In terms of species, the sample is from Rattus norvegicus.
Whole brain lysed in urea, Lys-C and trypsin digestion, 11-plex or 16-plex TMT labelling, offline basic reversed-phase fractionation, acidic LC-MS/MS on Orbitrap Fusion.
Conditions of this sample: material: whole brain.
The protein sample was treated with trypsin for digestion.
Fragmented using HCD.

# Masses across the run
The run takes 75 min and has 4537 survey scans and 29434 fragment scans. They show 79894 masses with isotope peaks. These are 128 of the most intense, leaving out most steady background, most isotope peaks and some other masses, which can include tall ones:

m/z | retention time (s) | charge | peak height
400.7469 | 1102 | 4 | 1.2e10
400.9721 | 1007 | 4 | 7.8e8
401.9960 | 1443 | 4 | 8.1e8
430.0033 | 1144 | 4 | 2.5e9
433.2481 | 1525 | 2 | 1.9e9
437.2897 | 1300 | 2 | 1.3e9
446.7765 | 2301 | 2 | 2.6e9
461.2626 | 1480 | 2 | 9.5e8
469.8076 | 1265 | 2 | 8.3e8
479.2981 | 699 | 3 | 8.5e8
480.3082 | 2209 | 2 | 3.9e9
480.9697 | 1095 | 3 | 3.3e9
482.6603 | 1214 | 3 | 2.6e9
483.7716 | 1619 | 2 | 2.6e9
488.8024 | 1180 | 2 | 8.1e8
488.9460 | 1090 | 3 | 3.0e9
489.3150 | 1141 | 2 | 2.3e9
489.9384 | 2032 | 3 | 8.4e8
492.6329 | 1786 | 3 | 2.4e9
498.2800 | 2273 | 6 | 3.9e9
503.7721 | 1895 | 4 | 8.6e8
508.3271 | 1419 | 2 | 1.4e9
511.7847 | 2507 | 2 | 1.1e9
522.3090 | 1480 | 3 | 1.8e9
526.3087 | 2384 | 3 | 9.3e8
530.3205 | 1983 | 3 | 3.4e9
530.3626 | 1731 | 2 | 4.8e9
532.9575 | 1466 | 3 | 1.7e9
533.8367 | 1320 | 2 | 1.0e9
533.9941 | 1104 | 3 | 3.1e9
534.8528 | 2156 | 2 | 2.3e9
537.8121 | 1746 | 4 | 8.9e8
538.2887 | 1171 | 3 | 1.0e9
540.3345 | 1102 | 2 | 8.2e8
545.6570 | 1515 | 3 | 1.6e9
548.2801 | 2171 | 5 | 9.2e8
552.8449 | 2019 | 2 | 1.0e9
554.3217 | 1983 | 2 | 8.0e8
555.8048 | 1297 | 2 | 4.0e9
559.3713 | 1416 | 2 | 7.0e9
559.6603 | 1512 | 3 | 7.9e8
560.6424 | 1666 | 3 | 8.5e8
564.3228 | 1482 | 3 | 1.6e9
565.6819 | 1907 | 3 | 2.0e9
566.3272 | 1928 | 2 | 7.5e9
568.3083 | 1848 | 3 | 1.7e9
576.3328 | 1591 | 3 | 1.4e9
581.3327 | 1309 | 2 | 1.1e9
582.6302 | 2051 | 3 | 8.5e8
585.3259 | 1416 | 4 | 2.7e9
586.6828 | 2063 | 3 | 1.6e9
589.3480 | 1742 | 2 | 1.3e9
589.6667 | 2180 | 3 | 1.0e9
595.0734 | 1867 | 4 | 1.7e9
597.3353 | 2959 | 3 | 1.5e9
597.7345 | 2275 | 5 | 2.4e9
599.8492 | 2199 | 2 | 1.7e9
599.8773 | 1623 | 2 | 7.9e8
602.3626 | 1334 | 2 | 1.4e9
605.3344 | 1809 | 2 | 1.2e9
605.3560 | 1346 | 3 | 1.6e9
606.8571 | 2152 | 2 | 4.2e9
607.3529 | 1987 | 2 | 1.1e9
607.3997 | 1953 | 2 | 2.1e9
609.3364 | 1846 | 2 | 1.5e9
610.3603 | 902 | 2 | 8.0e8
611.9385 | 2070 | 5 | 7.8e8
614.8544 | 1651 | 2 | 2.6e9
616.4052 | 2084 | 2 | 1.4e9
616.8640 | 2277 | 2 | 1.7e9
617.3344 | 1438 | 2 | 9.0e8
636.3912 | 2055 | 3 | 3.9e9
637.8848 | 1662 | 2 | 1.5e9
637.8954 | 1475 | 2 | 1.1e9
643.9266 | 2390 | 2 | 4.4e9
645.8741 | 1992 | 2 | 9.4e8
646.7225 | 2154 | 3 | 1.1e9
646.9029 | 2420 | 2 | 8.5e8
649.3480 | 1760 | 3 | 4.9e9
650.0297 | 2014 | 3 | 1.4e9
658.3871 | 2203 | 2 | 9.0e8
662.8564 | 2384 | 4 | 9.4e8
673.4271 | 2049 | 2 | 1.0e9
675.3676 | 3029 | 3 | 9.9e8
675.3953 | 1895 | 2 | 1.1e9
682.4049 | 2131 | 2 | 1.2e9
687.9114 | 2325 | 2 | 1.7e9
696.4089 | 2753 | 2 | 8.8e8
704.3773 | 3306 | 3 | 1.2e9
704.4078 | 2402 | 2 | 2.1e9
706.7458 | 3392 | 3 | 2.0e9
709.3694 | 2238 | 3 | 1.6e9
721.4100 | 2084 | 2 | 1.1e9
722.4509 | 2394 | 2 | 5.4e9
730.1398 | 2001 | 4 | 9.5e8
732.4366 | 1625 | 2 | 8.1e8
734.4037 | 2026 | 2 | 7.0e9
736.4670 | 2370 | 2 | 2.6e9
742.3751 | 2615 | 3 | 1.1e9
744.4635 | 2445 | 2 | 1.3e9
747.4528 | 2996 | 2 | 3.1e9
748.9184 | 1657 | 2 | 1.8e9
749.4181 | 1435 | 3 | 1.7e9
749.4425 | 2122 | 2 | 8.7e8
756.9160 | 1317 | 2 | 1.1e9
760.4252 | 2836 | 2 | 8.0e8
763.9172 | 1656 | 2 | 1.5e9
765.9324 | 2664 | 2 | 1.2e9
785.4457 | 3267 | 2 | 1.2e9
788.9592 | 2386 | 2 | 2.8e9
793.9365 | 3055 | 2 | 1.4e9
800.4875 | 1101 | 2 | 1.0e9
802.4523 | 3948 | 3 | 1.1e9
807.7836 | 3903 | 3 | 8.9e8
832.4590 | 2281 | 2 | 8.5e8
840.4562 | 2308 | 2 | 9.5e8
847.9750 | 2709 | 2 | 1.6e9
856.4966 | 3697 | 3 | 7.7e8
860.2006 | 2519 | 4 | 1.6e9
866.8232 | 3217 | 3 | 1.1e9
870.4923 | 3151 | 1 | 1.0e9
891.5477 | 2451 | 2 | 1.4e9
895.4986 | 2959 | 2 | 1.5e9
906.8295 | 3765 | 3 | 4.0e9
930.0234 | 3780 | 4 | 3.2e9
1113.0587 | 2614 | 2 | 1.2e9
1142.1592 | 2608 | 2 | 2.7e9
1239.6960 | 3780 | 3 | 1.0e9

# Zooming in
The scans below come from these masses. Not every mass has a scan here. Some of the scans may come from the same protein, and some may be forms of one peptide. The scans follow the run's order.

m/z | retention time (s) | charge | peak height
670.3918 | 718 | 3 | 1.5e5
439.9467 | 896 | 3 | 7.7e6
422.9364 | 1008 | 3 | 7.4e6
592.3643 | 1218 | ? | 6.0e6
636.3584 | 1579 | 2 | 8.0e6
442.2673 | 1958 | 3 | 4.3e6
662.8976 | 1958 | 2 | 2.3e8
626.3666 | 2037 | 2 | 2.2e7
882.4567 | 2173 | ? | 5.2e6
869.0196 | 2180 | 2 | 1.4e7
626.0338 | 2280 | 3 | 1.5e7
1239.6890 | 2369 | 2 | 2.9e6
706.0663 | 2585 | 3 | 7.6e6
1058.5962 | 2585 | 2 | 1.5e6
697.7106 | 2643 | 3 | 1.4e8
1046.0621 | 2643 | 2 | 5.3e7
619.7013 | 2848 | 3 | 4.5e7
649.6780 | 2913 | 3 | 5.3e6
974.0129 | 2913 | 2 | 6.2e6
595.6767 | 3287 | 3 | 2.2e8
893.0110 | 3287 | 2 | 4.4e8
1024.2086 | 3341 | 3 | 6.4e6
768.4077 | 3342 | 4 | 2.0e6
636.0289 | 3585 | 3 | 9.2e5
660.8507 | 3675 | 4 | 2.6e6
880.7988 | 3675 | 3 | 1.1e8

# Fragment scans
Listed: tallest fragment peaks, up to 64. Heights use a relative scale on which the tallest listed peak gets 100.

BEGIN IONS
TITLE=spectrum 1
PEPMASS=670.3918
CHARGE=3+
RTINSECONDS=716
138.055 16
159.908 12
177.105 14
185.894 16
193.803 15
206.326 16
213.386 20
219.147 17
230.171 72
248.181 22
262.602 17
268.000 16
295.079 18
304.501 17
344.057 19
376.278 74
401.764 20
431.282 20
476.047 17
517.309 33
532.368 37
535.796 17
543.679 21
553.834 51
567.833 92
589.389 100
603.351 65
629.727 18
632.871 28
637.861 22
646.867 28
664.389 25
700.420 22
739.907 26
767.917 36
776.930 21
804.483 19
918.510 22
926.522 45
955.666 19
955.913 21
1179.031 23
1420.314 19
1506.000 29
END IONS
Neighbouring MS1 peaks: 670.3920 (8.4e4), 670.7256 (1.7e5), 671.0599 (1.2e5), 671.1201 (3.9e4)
Explained peaks:
376.278	y1
532.368	y3
589.389	y4
804.483	y6
401.764	b3++
517.309	b6++
567.833	b7++
603.351	b8++
646.867	b9++
767.917	b12++
700.420	y5-NH3
637.861	b9-H2O++
664.389	p-H2O+++
230.171	intact tag
Possible sequences: {"[+229.1629]-K[+229.1629]QSSSGTASQGGVK[+229.1629]": "very strong"}

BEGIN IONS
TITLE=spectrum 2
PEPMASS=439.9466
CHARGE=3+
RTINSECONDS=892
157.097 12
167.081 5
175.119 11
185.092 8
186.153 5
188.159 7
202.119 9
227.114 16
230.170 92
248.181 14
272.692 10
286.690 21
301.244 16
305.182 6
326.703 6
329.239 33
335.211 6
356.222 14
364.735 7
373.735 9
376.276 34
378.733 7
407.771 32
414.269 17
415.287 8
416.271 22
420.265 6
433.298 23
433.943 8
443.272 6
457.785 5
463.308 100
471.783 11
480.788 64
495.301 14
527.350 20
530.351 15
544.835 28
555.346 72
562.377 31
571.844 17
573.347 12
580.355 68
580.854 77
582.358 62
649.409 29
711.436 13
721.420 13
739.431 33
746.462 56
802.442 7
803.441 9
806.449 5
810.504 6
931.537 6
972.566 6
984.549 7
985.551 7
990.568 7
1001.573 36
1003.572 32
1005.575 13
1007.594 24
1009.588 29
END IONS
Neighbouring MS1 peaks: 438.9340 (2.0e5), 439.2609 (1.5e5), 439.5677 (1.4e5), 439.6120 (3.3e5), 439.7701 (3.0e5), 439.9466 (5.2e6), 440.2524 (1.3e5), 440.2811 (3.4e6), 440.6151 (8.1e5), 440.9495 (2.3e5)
Explained peaks:
376.276	y1
463.308	y2
562.377	y3
649.409	y4
746.462	y5
373.735	y5++
495.301	y7++
329.239	b1
416.271	b2
286.690	b3++
378.733	b5++
471.783	b7++
443.272	y6-NH3++
972.566	y7-NH3
555.346	b3-NH3
326.703	b4-NH3++
739.431	b5-NH3
301.244	a1
433.943	p-H2O+++
230.170	intact tag
Possible sequences: {"[+229.1629]-VSRPSVSK[+229.1629]": "very strong"}

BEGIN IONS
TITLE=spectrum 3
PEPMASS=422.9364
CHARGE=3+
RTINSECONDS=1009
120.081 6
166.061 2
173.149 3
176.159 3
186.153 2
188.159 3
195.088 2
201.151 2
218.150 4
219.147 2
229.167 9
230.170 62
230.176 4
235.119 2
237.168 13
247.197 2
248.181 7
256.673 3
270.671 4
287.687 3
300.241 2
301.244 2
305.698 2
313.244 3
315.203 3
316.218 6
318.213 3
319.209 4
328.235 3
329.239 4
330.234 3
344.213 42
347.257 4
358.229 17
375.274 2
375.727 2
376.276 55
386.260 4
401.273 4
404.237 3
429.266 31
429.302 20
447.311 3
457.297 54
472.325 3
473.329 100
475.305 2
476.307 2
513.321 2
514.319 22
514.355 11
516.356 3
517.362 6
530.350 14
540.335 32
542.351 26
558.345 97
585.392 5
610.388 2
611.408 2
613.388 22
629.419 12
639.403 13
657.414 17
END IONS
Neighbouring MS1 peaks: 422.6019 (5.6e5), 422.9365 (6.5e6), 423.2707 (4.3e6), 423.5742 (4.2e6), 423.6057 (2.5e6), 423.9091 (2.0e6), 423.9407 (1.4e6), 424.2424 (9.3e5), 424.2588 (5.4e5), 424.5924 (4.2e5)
Explained peaks:
376.276	y1
473.329	y2
237.168	y2++
610.388	y3
305.698	y3++
344.213	b1
457.297	b2
558.345	b3
657.414	b4
540.335	b3-H2O
639.403	b4-H2O
316.218	a1
429.302	a2
530.350	a3
629.419	a4
235.119	internal-HP
230.170	intact tag
Possible sequences: {"[+229.1629]-NLTVHPK[+229.1629]": "moderate"}

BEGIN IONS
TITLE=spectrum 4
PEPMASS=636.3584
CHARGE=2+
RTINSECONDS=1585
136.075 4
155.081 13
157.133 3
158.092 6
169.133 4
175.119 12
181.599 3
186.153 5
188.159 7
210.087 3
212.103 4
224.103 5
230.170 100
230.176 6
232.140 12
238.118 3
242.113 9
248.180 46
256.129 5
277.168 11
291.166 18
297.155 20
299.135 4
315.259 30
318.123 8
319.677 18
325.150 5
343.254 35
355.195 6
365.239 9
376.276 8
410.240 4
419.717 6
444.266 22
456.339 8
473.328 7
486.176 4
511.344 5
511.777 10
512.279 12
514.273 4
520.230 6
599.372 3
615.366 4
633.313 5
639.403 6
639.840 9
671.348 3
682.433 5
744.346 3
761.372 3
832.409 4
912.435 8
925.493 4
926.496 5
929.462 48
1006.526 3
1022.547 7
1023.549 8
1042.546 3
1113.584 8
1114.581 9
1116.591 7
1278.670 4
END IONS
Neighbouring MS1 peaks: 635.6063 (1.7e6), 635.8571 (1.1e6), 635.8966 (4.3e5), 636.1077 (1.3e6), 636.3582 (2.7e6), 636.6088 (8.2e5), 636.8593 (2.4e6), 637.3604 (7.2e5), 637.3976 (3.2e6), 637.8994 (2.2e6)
Explained peaks:
175.119	y1
520.230	y4
633.313	y5
761.372	y6
832.409	y7
929.462	y8
343.254	b1
511.344	b3
639.403	b4
158.092	y1-NH3
318.123	y2-NH3
744.346	y6-NH3
912.435	y8-NH3
315.259	a1
297.155	internal-PAQ
410.240	internal-PAQL
230.170	intact tag
Possible sequences: {"[+229.1629]-LPAQLGQC[+57.0215]R": "very strong"}

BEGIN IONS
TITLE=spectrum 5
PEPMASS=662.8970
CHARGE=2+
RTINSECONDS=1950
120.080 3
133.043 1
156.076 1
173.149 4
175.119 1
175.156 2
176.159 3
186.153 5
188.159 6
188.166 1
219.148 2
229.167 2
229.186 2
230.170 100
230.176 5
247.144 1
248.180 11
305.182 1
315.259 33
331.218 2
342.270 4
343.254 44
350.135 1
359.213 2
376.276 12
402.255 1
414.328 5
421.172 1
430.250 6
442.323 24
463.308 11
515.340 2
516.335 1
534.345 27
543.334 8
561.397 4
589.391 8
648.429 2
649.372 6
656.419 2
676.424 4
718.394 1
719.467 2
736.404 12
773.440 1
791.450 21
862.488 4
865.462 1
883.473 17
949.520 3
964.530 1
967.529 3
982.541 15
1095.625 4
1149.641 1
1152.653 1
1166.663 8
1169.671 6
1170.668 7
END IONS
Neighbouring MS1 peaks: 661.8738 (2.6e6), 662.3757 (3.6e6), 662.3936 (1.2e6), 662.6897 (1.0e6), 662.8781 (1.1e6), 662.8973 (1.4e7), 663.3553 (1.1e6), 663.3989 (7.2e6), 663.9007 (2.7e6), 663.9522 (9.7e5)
Explained peaks:
376.276	y1
463.308	y2
534.345	y3
649.372	y4
736.404	y5
883.473	y6
982.541	y7
343.254	b1
442.323	b2
589.391	b3
676.424	b4
791.450	b5
862.488	b6
949.520	b7
516.335	y3-H2O
718.394	y5-H2O
865.462	y6-H2O
964.530	y7-H2O
773.440	b5-H2O
315.259	a1
414.328	a2
561.397	a3
648.429	a4
219.148	internal-VF-CO
247.144	internal-VF
350.135	internal-FSD
421.172	internal-FSDA
120.080	imm F
230.170	intact tag
Possible sequences: {"[+229.1629]-IVFSDASK[+229.1629]": "very strong"}

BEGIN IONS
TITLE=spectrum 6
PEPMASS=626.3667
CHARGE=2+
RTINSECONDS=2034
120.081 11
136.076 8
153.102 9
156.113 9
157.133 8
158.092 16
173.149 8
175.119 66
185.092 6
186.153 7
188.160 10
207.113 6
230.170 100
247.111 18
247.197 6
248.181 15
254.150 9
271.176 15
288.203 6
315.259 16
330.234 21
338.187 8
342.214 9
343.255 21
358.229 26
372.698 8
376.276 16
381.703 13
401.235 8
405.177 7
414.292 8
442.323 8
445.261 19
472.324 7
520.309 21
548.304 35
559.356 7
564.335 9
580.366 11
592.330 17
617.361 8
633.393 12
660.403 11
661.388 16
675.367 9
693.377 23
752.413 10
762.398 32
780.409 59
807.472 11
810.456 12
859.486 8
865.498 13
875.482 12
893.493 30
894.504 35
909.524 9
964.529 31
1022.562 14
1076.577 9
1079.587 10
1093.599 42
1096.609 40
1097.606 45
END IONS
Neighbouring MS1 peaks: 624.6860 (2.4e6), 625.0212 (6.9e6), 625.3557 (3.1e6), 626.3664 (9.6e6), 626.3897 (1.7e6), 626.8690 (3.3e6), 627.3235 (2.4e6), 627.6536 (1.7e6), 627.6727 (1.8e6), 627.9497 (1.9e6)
Explained peaks:
175.119	y1
288.203	y2
472.324	y4
559.356	y5
660.403	y6
807.472	y7
894.504	y8
358.229	b1
445.261	b2
592.330	b3
693.377	b4
780.409	b5
893.493	b6
964.529	b7
158.092	y1-NH3
271.176	y2-NH3
342.214	y3-NH3
675.367	b4-H2O
762.398	b5-H2O
875.482	b6-H2O
330.234	a1
564.335	a3
752.413	a5
865.498	a6
617.361	p-H2O++
120.081	imm F
230.170	intact tag
Possible sequences: {"[+229.1629]-QSFTSLALR": "very strong"}

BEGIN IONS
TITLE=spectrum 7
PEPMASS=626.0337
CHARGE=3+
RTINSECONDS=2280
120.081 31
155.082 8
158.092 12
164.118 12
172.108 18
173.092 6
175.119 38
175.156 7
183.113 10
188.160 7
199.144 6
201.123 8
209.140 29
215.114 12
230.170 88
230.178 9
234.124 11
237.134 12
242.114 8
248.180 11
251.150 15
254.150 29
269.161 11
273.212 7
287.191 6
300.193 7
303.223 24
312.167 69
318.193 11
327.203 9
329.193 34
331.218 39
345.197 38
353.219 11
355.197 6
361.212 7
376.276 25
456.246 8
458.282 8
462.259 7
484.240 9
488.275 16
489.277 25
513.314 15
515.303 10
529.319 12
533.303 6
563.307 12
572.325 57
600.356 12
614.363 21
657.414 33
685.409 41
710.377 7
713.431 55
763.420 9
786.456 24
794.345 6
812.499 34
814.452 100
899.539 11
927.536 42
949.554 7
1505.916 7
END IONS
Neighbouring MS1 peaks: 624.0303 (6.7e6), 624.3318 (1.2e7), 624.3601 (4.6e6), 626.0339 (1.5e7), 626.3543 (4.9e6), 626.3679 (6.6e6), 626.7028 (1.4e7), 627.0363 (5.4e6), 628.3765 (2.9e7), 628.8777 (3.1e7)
Explained peaks:
175.119	y1
329.193	y3
513.314	y5
614.363	y6
713.431	y7
812.499	y8
949.554	y9
331.218	b1
515.303	b3
572.325	b4
685.409	b5
814.452	b6
927.536	b7
158.092	y1-NH3
215.114	y2-NH3
312.167	y3-NH3
303.223	a1
657.414	a5
786.456	a6
899.539	a7
155.082	internal-PG
173.092	internal-TA
183.113	internal-VT-H2O
199.144	internal-VV
201.123	internal-VT
209.140	internal-HV-CO
237.134	internal-HV
242.114	internal-PSG
251.150	internal-LH
300.193	internal-VVT
355.197	internal-PSGL
484.240	internal-PSGLE
230.170	intact tag
Possible sequences: {"[+229.1629]-TPSGLELHVVTALPGR": "very strong"}

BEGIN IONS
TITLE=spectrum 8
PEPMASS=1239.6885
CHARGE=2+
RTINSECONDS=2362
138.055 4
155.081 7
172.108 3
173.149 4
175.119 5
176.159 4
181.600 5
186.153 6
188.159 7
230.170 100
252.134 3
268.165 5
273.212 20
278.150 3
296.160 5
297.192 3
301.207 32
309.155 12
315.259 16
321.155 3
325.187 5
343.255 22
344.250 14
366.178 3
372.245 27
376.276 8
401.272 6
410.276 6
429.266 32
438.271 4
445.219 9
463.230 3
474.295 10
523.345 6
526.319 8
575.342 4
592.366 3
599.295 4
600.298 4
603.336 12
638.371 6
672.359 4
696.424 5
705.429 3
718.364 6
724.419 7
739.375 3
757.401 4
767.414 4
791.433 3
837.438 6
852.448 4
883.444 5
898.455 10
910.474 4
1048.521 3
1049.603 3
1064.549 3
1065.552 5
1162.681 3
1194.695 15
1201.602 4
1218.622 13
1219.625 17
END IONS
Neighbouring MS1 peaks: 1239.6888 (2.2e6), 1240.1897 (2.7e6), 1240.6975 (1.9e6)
Explained peaks:
175.119	y1
910.474	y10
1064.549	y12
1218.622	y14
301.207	b1
372.245	b2
429.266	b3
526.319	b4
724.419	b6
739.375	y8-NH3
1201.602	y14-NH3
273.212	a1
344.250	a2
401.272	a3
696.424	a6
252.134	internal-GPP
268.165	internal-PGL
278.150	internal-PPT-H2O
296.160	internal-PPT
309.155	internal-PGPG
325.187	internal-PGLG
438.271	internal-PGLGL
463.230	internal-PGPGPG
230.170	intact tag
1219.625	y14 isotope
Possible sequences: {"[+229.1629]-AAGPPTPGLGLVPGPGPGPGPGSVSR": "strong"}

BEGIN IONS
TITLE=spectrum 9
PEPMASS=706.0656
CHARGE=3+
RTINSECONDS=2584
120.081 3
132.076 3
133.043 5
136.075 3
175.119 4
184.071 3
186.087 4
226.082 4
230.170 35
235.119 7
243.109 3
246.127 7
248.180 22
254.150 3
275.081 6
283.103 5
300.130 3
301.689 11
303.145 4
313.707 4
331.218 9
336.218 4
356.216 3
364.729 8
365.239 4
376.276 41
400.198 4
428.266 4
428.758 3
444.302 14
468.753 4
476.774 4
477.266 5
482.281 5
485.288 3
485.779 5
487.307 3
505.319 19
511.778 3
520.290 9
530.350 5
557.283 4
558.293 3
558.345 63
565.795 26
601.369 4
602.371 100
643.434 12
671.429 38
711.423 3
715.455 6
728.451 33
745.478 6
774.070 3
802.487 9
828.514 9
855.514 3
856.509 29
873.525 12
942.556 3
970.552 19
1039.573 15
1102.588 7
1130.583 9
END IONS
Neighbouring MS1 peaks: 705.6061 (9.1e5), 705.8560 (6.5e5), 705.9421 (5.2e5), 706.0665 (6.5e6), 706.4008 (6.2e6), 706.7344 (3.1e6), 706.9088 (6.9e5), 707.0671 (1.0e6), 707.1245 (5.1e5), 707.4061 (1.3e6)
Explained peaks:
376.276	y1
505.319	y2
602.371	y3
301.689	y3++
715.455	y4
802.487	y5
873.525	y6
520.290	y12+++
331.218	b1
444.302	b2
558.345	b3
671.429	b4
728.451	b5
856.509	b6
970.552	b7
1130.583	b8
487.307	y2-H2O
855.514	y6-H2O
711.423	b5-NH3
530.350	a3
643.434	a4
828.514	a6
942.556	a7
1102.588	a8
186.087	internal-GQ
243.109	internal-QN
275.081	internal-NC[+57.0215]
300.130	internal-GQN
133.043	imm C(cam)
230.170	intact tag
Possible sequences: {"[+229.1629]-TLNLGQNC[+57.0215]IASLPEK[+229.1629]": "very strong"}

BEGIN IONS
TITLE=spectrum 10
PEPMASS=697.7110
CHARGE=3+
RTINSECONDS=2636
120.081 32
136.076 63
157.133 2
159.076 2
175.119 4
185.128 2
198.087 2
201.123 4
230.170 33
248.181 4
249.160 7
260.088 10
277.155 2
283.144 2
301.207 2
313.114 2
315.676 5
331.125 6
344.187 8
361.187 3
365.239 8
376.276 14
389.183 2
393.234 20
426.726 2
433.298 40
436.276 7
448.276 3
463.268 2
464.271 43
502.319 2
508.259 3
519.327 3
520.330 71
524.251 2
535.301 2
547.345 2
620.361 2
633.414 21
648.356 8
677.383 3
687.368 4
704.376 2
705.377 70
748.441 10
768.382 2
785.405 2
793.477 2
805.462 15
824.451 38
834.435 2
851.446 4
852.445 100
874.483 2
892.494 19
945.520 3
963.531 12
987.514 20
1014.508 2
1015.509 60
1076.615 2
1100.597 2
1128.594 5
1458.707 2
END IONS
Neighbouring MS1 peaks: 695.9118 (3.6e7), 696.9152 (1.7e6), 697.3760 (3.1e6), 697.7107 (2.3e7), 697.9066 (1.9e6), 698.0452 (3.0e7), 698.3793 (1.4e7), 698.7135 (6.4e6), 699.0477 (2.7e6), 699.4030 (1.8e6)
Explained peaks:
376.276	y1
433.298	y2
520.330	y3
633.414	y4
748.441	y5
805.462	y6
892.494	y7
963.531	y8
1076.615	y9
393.234	b1
464.271	b2
648.356	b4
705.377	b5
852.445	b6
1015.509	b7
1128.594	b8
1458.707	b12
502.319	y3-H2O
874.483	y7-H2O
945.520	y8-H2O
687.368	b5-H2O
834.435	b6-H2O
365.239	a1
436.276	a2
620.361	a4
677.383	a5
824.451	a6
987.514	a7
1100.597	a8
157.133	internal-IA-CO
159.076	internal-AS
185.128	internal-IA
201.123	internal-IS
249.160	internal-YI-CO
260.088	internal-SGD
277.155	internal-YI
331.125	internal-ASGD
389.183	internal-PSGF
120.081	imm F
136.076	imm Y
230.170	intact tag
Possible sequences: {"[+229.1629]-YAPSGFYIASGDISGK[+229.1629]": "very strong"}

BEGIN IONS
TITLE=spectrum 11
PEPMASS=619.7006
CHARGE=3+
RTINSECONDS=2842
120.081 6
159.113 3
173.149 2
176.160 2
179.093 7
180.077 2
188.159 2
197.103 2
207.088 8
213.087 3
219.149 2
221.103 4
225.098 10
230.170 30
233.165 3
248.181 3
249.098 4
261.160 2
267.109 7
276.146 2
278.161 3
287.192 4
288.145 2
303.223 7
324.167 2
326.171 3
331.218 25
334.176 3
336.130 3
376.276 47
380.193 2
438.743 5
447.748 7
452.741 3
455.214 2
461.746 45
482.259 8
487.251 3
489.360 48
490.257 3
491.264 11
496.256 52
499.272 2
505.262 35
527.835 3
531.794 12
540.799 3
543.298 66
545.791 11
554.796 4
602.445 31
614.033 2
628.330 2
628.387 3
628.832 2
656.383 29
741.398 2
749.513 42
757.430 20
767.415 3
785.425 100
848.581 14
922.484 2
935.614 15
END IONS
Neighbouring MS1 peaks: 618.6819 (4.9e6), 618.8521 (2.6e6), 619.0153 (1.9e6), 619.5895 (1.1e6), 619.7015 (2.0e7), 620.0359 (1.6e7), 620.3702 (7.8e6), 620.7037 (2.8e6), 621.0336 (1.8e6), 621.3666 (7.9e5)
Explained peaks:
376.276	y1
489.360	y2
602.445	y3
749.513	y4
848.581	y5
935.614	y6
331.218	b1
543.298	b3
656.383	b4
785.425	b5
922.484	b6
461.746	b6++
505.262	b7++
554.796	b8++
628.330	b9++
527.835	y7-H2O++
767.415	b5-H2O
452.741	b6-H2O++
496.256	b7-H2O++
545.791	b8-H2O++
303.223	a1
628.387	a4
757.430	a5
197.103	internal-HS-CO
207.088	internal-HS-H2O
213.087	internal-PD
225.098	internal-HS
233.165	internal-FL-CO
249.098	internal-EH-H2O
261.160	internal-FL
267.109	internal-EH
324.167	internal-HSV
326.171	internal-PDL
334.176	internal-SVF
380.193	internal-LEH
455.214	internal-PDLE
120.081	imm F
230.170	intact tag
628.832	b9++ isotope
Possible sequences: {"[+229.1629]-TPDLEHSVFLLK[+229.1629]": "very strong"}

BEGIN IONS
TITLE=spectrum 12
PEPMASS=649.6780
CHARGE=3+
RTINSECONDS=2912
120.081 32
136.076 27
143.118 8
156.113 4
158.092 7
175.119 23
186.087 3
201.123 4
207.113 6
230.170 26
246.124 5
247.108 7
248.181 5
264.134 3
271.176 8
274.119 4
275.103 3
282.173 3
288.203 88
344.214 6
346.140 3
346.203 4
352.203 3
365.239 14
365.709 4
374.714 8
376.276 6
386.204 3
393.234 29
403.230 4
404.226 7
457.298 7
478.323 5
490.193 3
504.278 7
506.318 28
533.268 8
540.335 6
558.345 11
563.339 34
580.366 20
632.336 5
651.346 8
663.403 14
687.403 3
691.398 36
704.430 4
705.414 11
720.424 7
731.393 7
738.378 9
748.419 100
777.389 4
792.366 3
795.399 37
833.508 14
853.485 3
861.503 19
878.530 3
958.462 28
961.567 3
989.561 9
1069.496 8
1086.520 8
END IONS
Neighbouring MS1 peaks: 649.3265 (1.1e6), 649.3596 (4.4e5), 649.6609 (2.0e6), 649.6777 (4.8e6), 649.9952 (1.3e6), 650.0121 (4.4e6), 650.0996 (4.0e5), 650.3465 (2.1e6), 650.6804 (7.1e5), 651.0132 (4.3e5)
Explained peaks:
175.119	y1
288.203	y2
403.230	y3
504.278	y4
651.346	y5
738.378	y6
795.399	y7
958.462	y8
1086.520	y9
393.234	b1
506.318	b2
563.339	b3
691.398	b4
748.419	b5
861.503	b6
989.561	b7
158.092	y1-NH3
271.176	y2-NH3
386.204	y3-NH3
777.389	y7-H2O
1069.496	y9-NH3
731.393	b5-NH3
365.239	a1
478.323	a2
663.403	a4
720.424	a5
833.508	a6
961.567	a7
186.087	internal-GQ
120.081	imm F
136.076	imm Y
230.170	intact tag
Possible sequences: {"[+229.1629]-YLGQGLQYGSFTDLR": "very strong"}
Likely also present: [+229.1629]-NITFFSTNC[+57.0215]VEGTAR/3 at m/z 649.33, with y4 404.226, b2 457.298, y5 533.268, b3 558.345, y6 632.336, b4 705.414, y7 792.366

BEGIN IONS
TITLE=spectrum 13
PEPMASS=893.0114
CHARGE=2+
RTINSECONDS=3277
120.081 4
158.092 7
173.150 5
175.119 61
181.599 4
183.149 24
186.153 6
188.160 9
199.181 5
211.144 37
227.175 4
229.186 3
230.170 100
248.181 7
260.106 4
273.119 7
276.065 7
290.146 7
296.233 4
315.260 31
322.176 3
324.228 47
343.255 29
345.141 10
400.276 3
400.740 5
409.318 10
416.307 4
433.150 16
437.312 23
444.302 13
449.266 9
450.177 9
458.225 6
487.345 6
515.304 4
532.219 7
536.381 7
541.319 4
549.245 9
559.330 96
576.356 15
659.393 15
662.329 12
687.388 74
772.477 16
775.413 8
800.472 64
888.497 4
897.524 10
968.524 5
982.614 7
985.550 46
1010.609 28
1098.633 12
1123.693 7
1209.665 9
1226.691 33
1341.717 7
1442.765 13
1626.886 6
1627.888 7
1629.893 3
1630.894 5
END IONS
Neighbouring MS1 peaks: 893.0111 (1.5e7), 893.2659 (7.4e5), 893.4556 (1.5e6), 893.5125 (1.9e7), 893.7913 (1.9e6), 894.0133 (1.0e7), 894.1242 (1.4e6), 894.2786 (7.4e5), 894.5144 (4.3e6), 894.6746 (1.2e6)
Explained peaks:
175.119	y1
290.146	y2
450.177	y3
549.245	y4
662.329	y5
775.413	y6
888.497	y7
985.550	y8
1098.633	y9
1226.691	y10
1341.717	y11
1442.765	y12
343.255	b1
444.302	b2
559.330	b3
687.388	b4
800.472	b5
897.524	b6
1010.609	b7
1123.693	b8
158.092	y1-NH3
273.119	y2-NH3
433.150	y3-NH3
532.219	y4-NH3
968.524	y8-NH3
1209.665	y10-NH3
541.319	b3-H2O
315.260	a1
416.307	a2
659.393	a4
772.477	a5
982.614	a7
183.149	internal-LP-CO
199.181	internal-LI-CO
211.144	internal-LP
227.175	internal-LI
260.106	internal-VC[+57.0215]
276.065	internal-C[+57.0215]D
324.228	internal-LPL
345.141	internal-TDQ
437.312	internal-LPLI
458.225	internal-TDQL
536.381	internal-PLIIV
230.170	intact tag
Possible sequences: {"[+229.1629]-LTDQLPLIIVC[+57.0215]DR": "very strong"}

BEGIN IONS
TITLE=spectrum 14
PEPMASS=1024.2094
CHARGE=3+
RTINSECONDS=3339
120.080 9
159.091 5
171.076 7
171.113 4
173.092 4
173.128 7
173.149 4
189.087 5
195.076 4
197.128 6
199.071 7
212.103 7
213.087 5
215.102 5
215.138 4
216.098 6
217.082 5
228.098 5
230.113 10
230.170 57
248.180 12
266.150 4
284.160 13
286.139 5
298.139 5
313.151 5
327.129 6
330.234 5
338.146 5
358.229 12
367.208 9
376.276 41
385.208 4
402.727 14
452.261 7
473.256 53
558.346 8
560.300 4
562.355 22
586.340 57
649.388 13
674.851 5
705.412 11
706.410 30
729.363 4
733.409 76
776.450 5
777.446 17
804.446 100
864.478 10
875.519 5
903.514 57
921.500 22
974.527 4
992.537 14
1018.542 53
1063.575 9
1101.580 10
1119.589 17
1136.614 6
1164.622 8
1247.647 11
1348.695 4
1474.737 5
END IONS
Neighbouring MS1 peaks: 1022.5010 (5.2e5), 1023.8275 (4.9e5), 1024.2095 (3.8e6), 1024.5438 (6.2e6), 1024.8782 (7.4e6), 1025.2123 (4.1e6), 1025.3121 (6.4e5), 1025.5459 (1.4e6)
Explained peaks:
376.276	y1
562.355	y2
649.388	y3
706.410	y4
777.446	y5
864.478	y6
921.500	y7
992.537	y8
1063.575	y9
1164.622	y10
358.229	b1
473.256	b2
586.340	b3
733.409	b4
804.446	b5
903.514	b6
1018.542	b7
1119.589	b8
1247.647	b9
1348.695	b10
974.527	y8-H2O
1101.580	b8-H2O
1474.737	b12-H2O
330.234	a1
558.346	a3
705.412	a4
776.450	a5
875.519	a6
171.076	internal-TS-H2O
171.113	internal-AV
173.092	internal-TA
189.087	internal-TS
197.128	internal-IT-H2O
199.071	internal-DT-H2O
212.103	internal-TQ-H2O
215.102	internal-VD
215.138	internal-IT
216.098	internal-AGS
217.082	internal-DT
230.113	internal-TQ
286.139	internal-AVD
120.080	imm F
159.091	imm W
230.170	intact tag
Possible sequences: {"[+229.1629]-QDLFAVDTQTGSITSLTAAGSAGSWK[+229.1629]": "very strong"}

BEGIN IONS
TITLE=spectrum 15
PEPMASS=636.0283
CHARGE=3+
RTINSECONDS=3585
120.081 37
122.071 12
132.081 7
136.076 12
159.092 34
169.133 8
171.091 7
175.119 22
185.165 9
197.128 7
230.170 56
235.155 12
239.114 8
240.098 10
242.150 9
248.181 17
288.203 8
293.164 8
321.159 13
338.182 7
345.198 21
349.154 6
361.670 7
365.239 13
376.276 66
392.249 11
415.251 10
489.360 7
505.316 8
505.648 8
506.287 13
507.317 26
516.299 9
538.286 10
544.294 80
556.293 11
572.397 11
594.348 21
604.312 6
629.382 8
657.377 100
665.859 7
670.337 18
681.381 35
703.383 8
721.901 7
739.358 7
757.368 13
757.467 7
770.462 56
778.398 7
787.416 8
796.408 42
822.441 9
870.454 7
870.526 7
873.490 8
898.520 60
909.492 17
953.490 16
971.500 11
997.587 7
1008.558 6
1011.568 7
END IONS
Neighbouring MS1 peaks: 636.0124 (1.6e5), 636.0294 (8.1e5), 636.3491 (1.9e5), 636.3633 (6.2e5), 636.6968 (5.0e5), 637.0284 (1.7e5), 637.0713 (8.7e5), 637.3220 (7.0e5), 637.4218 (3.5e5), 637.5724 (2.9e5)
Explained peaks:
376.276	y1
507.317	y2
594.348	y3
681.381	y4
796.408	y5
909.492	y6
1008.558	y7
415.251	b2
544.294	b3
657.377	b4
770.462	b5
898.520	b6
997.587	b7
778.398	y5-H2O
516.299	a3
629.382	a4
870.526	a6
242.150	internal-LQ
230.170	intact tag
Possible sequences: {"[+229.1629]-ANELLQVIDSSMK[+229.1629]": "very strong"}

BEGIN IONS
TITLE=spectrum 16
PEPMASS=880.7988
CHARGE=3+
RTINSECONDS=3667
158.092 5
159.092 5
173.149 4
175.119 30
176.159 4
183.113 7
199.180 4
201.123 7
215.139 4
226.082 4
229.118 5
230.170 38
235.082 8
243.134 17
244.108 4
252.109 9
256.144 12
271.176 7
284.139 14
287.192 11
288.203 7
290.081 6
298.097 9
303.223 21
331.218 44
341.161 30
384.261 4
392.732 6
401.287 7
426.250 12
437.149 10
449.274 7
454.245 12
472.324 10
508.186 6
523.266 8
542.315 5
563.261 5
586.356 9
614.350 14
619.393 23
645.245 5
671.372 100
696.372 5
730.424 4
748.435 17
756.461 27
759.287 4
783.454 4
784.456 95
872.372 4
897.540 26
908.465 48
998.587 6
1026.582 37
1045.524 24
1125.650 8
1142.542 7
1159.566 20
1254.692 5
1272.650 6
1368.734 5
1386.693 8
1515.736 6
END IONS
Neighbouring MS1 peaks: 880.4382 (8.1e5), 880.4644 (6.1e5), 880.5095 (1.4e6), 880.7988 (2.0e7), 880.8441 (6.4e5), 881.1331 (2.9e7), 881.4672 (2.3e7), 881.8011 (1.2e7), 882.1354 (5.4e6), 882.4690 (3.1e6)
Explained peaks:
175.119	y1
288.203	y2
401.287	y3
472.324	y4
619.393	y5
748.435	y6
908.465	y7
1045.524	y8
523.266	y8++
1159.566	y9
1272.650	y10
1386.693	y11
1515.736	y12
331.218	b1
614.350	b3
671.372	b4
784.456	b5
897.540	b6
1026.582	b7
1125.650	b8
1254.692	b9
1368.734	b10
158.092	y1-NH3
271.176	y2-NH3
384.261	y3-NH3
730.424	y6-H2O
1142.542	y9-NH3
303.223	a1
586.356	a3
756.461	a5
998.587	a7
201.123	internal-EV-CO
215.139	internal-IE-CO
229.118	internal-EV
243.134	internal-IE
244.108	internal-WG
252.109	internal-NH
256.144	internal-PW-CO
284.139	internal-PW
290.081	internal-C[+57.0215]E
298.097	internal-HC[+57.0215]
341.161	internal-PWG
437.149	internal-C[+57.0215]EF
454.245	internal-PWGI
508.186	internal-C[+57.0215]EFA
696.372	internal-PWGIIE
159.092	imm W
230.170	intact tag
Possible sequences: {"[+229.1629]-TPWGIIEVENLNHC[+57.0215]EFALLR": "very strong"}

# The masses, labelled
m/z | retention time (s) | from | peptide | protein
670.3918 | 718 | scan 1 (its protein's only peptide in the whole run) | [+229.1629]-K[+229.1629]QSSSGTASQGGVK[+229.1629] | Nelfe (rests on one peptide)
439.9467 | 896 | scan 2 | [+229.1629]-VSRPSVSK[+229.1629] | Ank3
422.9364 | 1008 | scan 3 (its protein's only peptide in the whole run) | [+229.1629]-NLTVHPK[+229.1629] (uncertain) | Wdr70, if the peptide is right (rests on one peptide)
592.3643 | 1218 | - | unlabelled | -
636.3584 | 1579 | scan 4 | [+229.1629]-LPAQLGQC[+57.0215]R | Lrrc8d
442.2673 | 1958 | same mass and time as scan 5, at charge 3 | [+229.1629]-IVFSDASK[+229.1629] | Bsn
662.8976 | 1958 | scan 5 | [+229.1629]-IVFSDASK[+229.1629] | Bsn
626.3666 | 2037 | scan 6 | [+229.1629]-QSFTSLALR | Ank3
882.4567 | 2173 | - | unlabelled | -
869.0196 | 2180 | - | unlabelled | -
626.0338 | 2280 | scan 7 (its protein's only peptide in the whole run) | [+229.1629]-TPSGLELHVVTALPGR | Gsr (rests on one peptide)
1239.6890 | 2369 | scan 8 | [+229.1629]-AAGPPTPGLGLVPGPGPGPGPGSVSR | Bsn
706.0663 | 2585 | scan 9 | [+229.1629]-TLNLGQNC[+57.0215]IASLPEK[+229.1629] | Lrrc8d
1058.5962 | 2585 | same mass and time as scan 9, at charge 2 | [+229.1629]-TLNLGQNC[+57.0215]IASLPEK[+229.1629] | Lrrc8d
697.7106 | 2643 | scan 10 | [+229.1629]-YAPSGFYIASGDISGK[+229.1629] | Wdr1
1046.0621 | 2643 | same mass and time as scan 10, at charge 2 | [+229.1629]-YAPSGFYIASGDISGK[+229.1629] | Wdr1
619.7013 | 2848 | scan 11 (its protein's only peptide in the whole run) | [+229.1629]-TPDLEHSVFLLK[+229.1629] | Apool (rests on one peptide)
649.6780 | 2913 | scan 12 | [+229.1629]-YLGQGLQYGSFTDLR | Bsn
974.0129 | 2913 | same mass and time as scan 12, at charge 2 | [+229.1629]-YLGQGLQYGSFTDLR | Bsn
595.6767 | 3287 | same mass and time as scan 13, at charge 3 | [+229.1629]-LTDQLPLIIVC[+57.0215]DR | Cltc
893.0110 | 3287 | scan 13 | [+229.1629]-LTDQLPLIIVC[+57.0215]DR | Cltc
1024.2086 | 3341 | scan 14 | [+229.1629]-QDLFAVDTQTGSITSLTAAGSAGSWK[+229.1629] | Apeh
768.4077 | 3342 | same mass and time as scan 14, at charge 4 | [+229.1629]-QDLFAVDTQTGSITSLTAAGSAGSWK[+229.1629] | Apeh
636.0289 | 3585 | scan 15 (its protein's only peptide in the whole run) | [+229.1629]-ANELLQVIDSSMK[+229.1629] | Anapc4 (rests on one peptide)
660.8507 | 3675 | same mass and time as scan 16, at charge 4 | [+229.1629]-TPWGIIEVENLNHC[+57.0215]EFALLR | Septin3
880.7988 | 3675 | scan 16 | [+229.1629]-TPWGIIEVENLNHC[+57.0215]EFALLR | Septin3

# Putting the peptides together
- Scans 2 and 6: 2 peptides of Ankyrin 3 (Ank3, A0ABK0M8U1). These scans cover residues 1419-1427 and 2945-2952 of its 4292 residues.
- Scans 4 and 9: 2 peptides of Volume-regulated anion channel subunit LRRC8D (Lrrc8d, Q5U308). These scans cover residues 779-793 and 813-821 of its 858 residues.
- Scans 5, 8 and 12: 3 peptides of Protein bassoon (Bsn, O88778). These scans cover residues 50-75, 383-390 and 2025-2039 of its 3938 residues.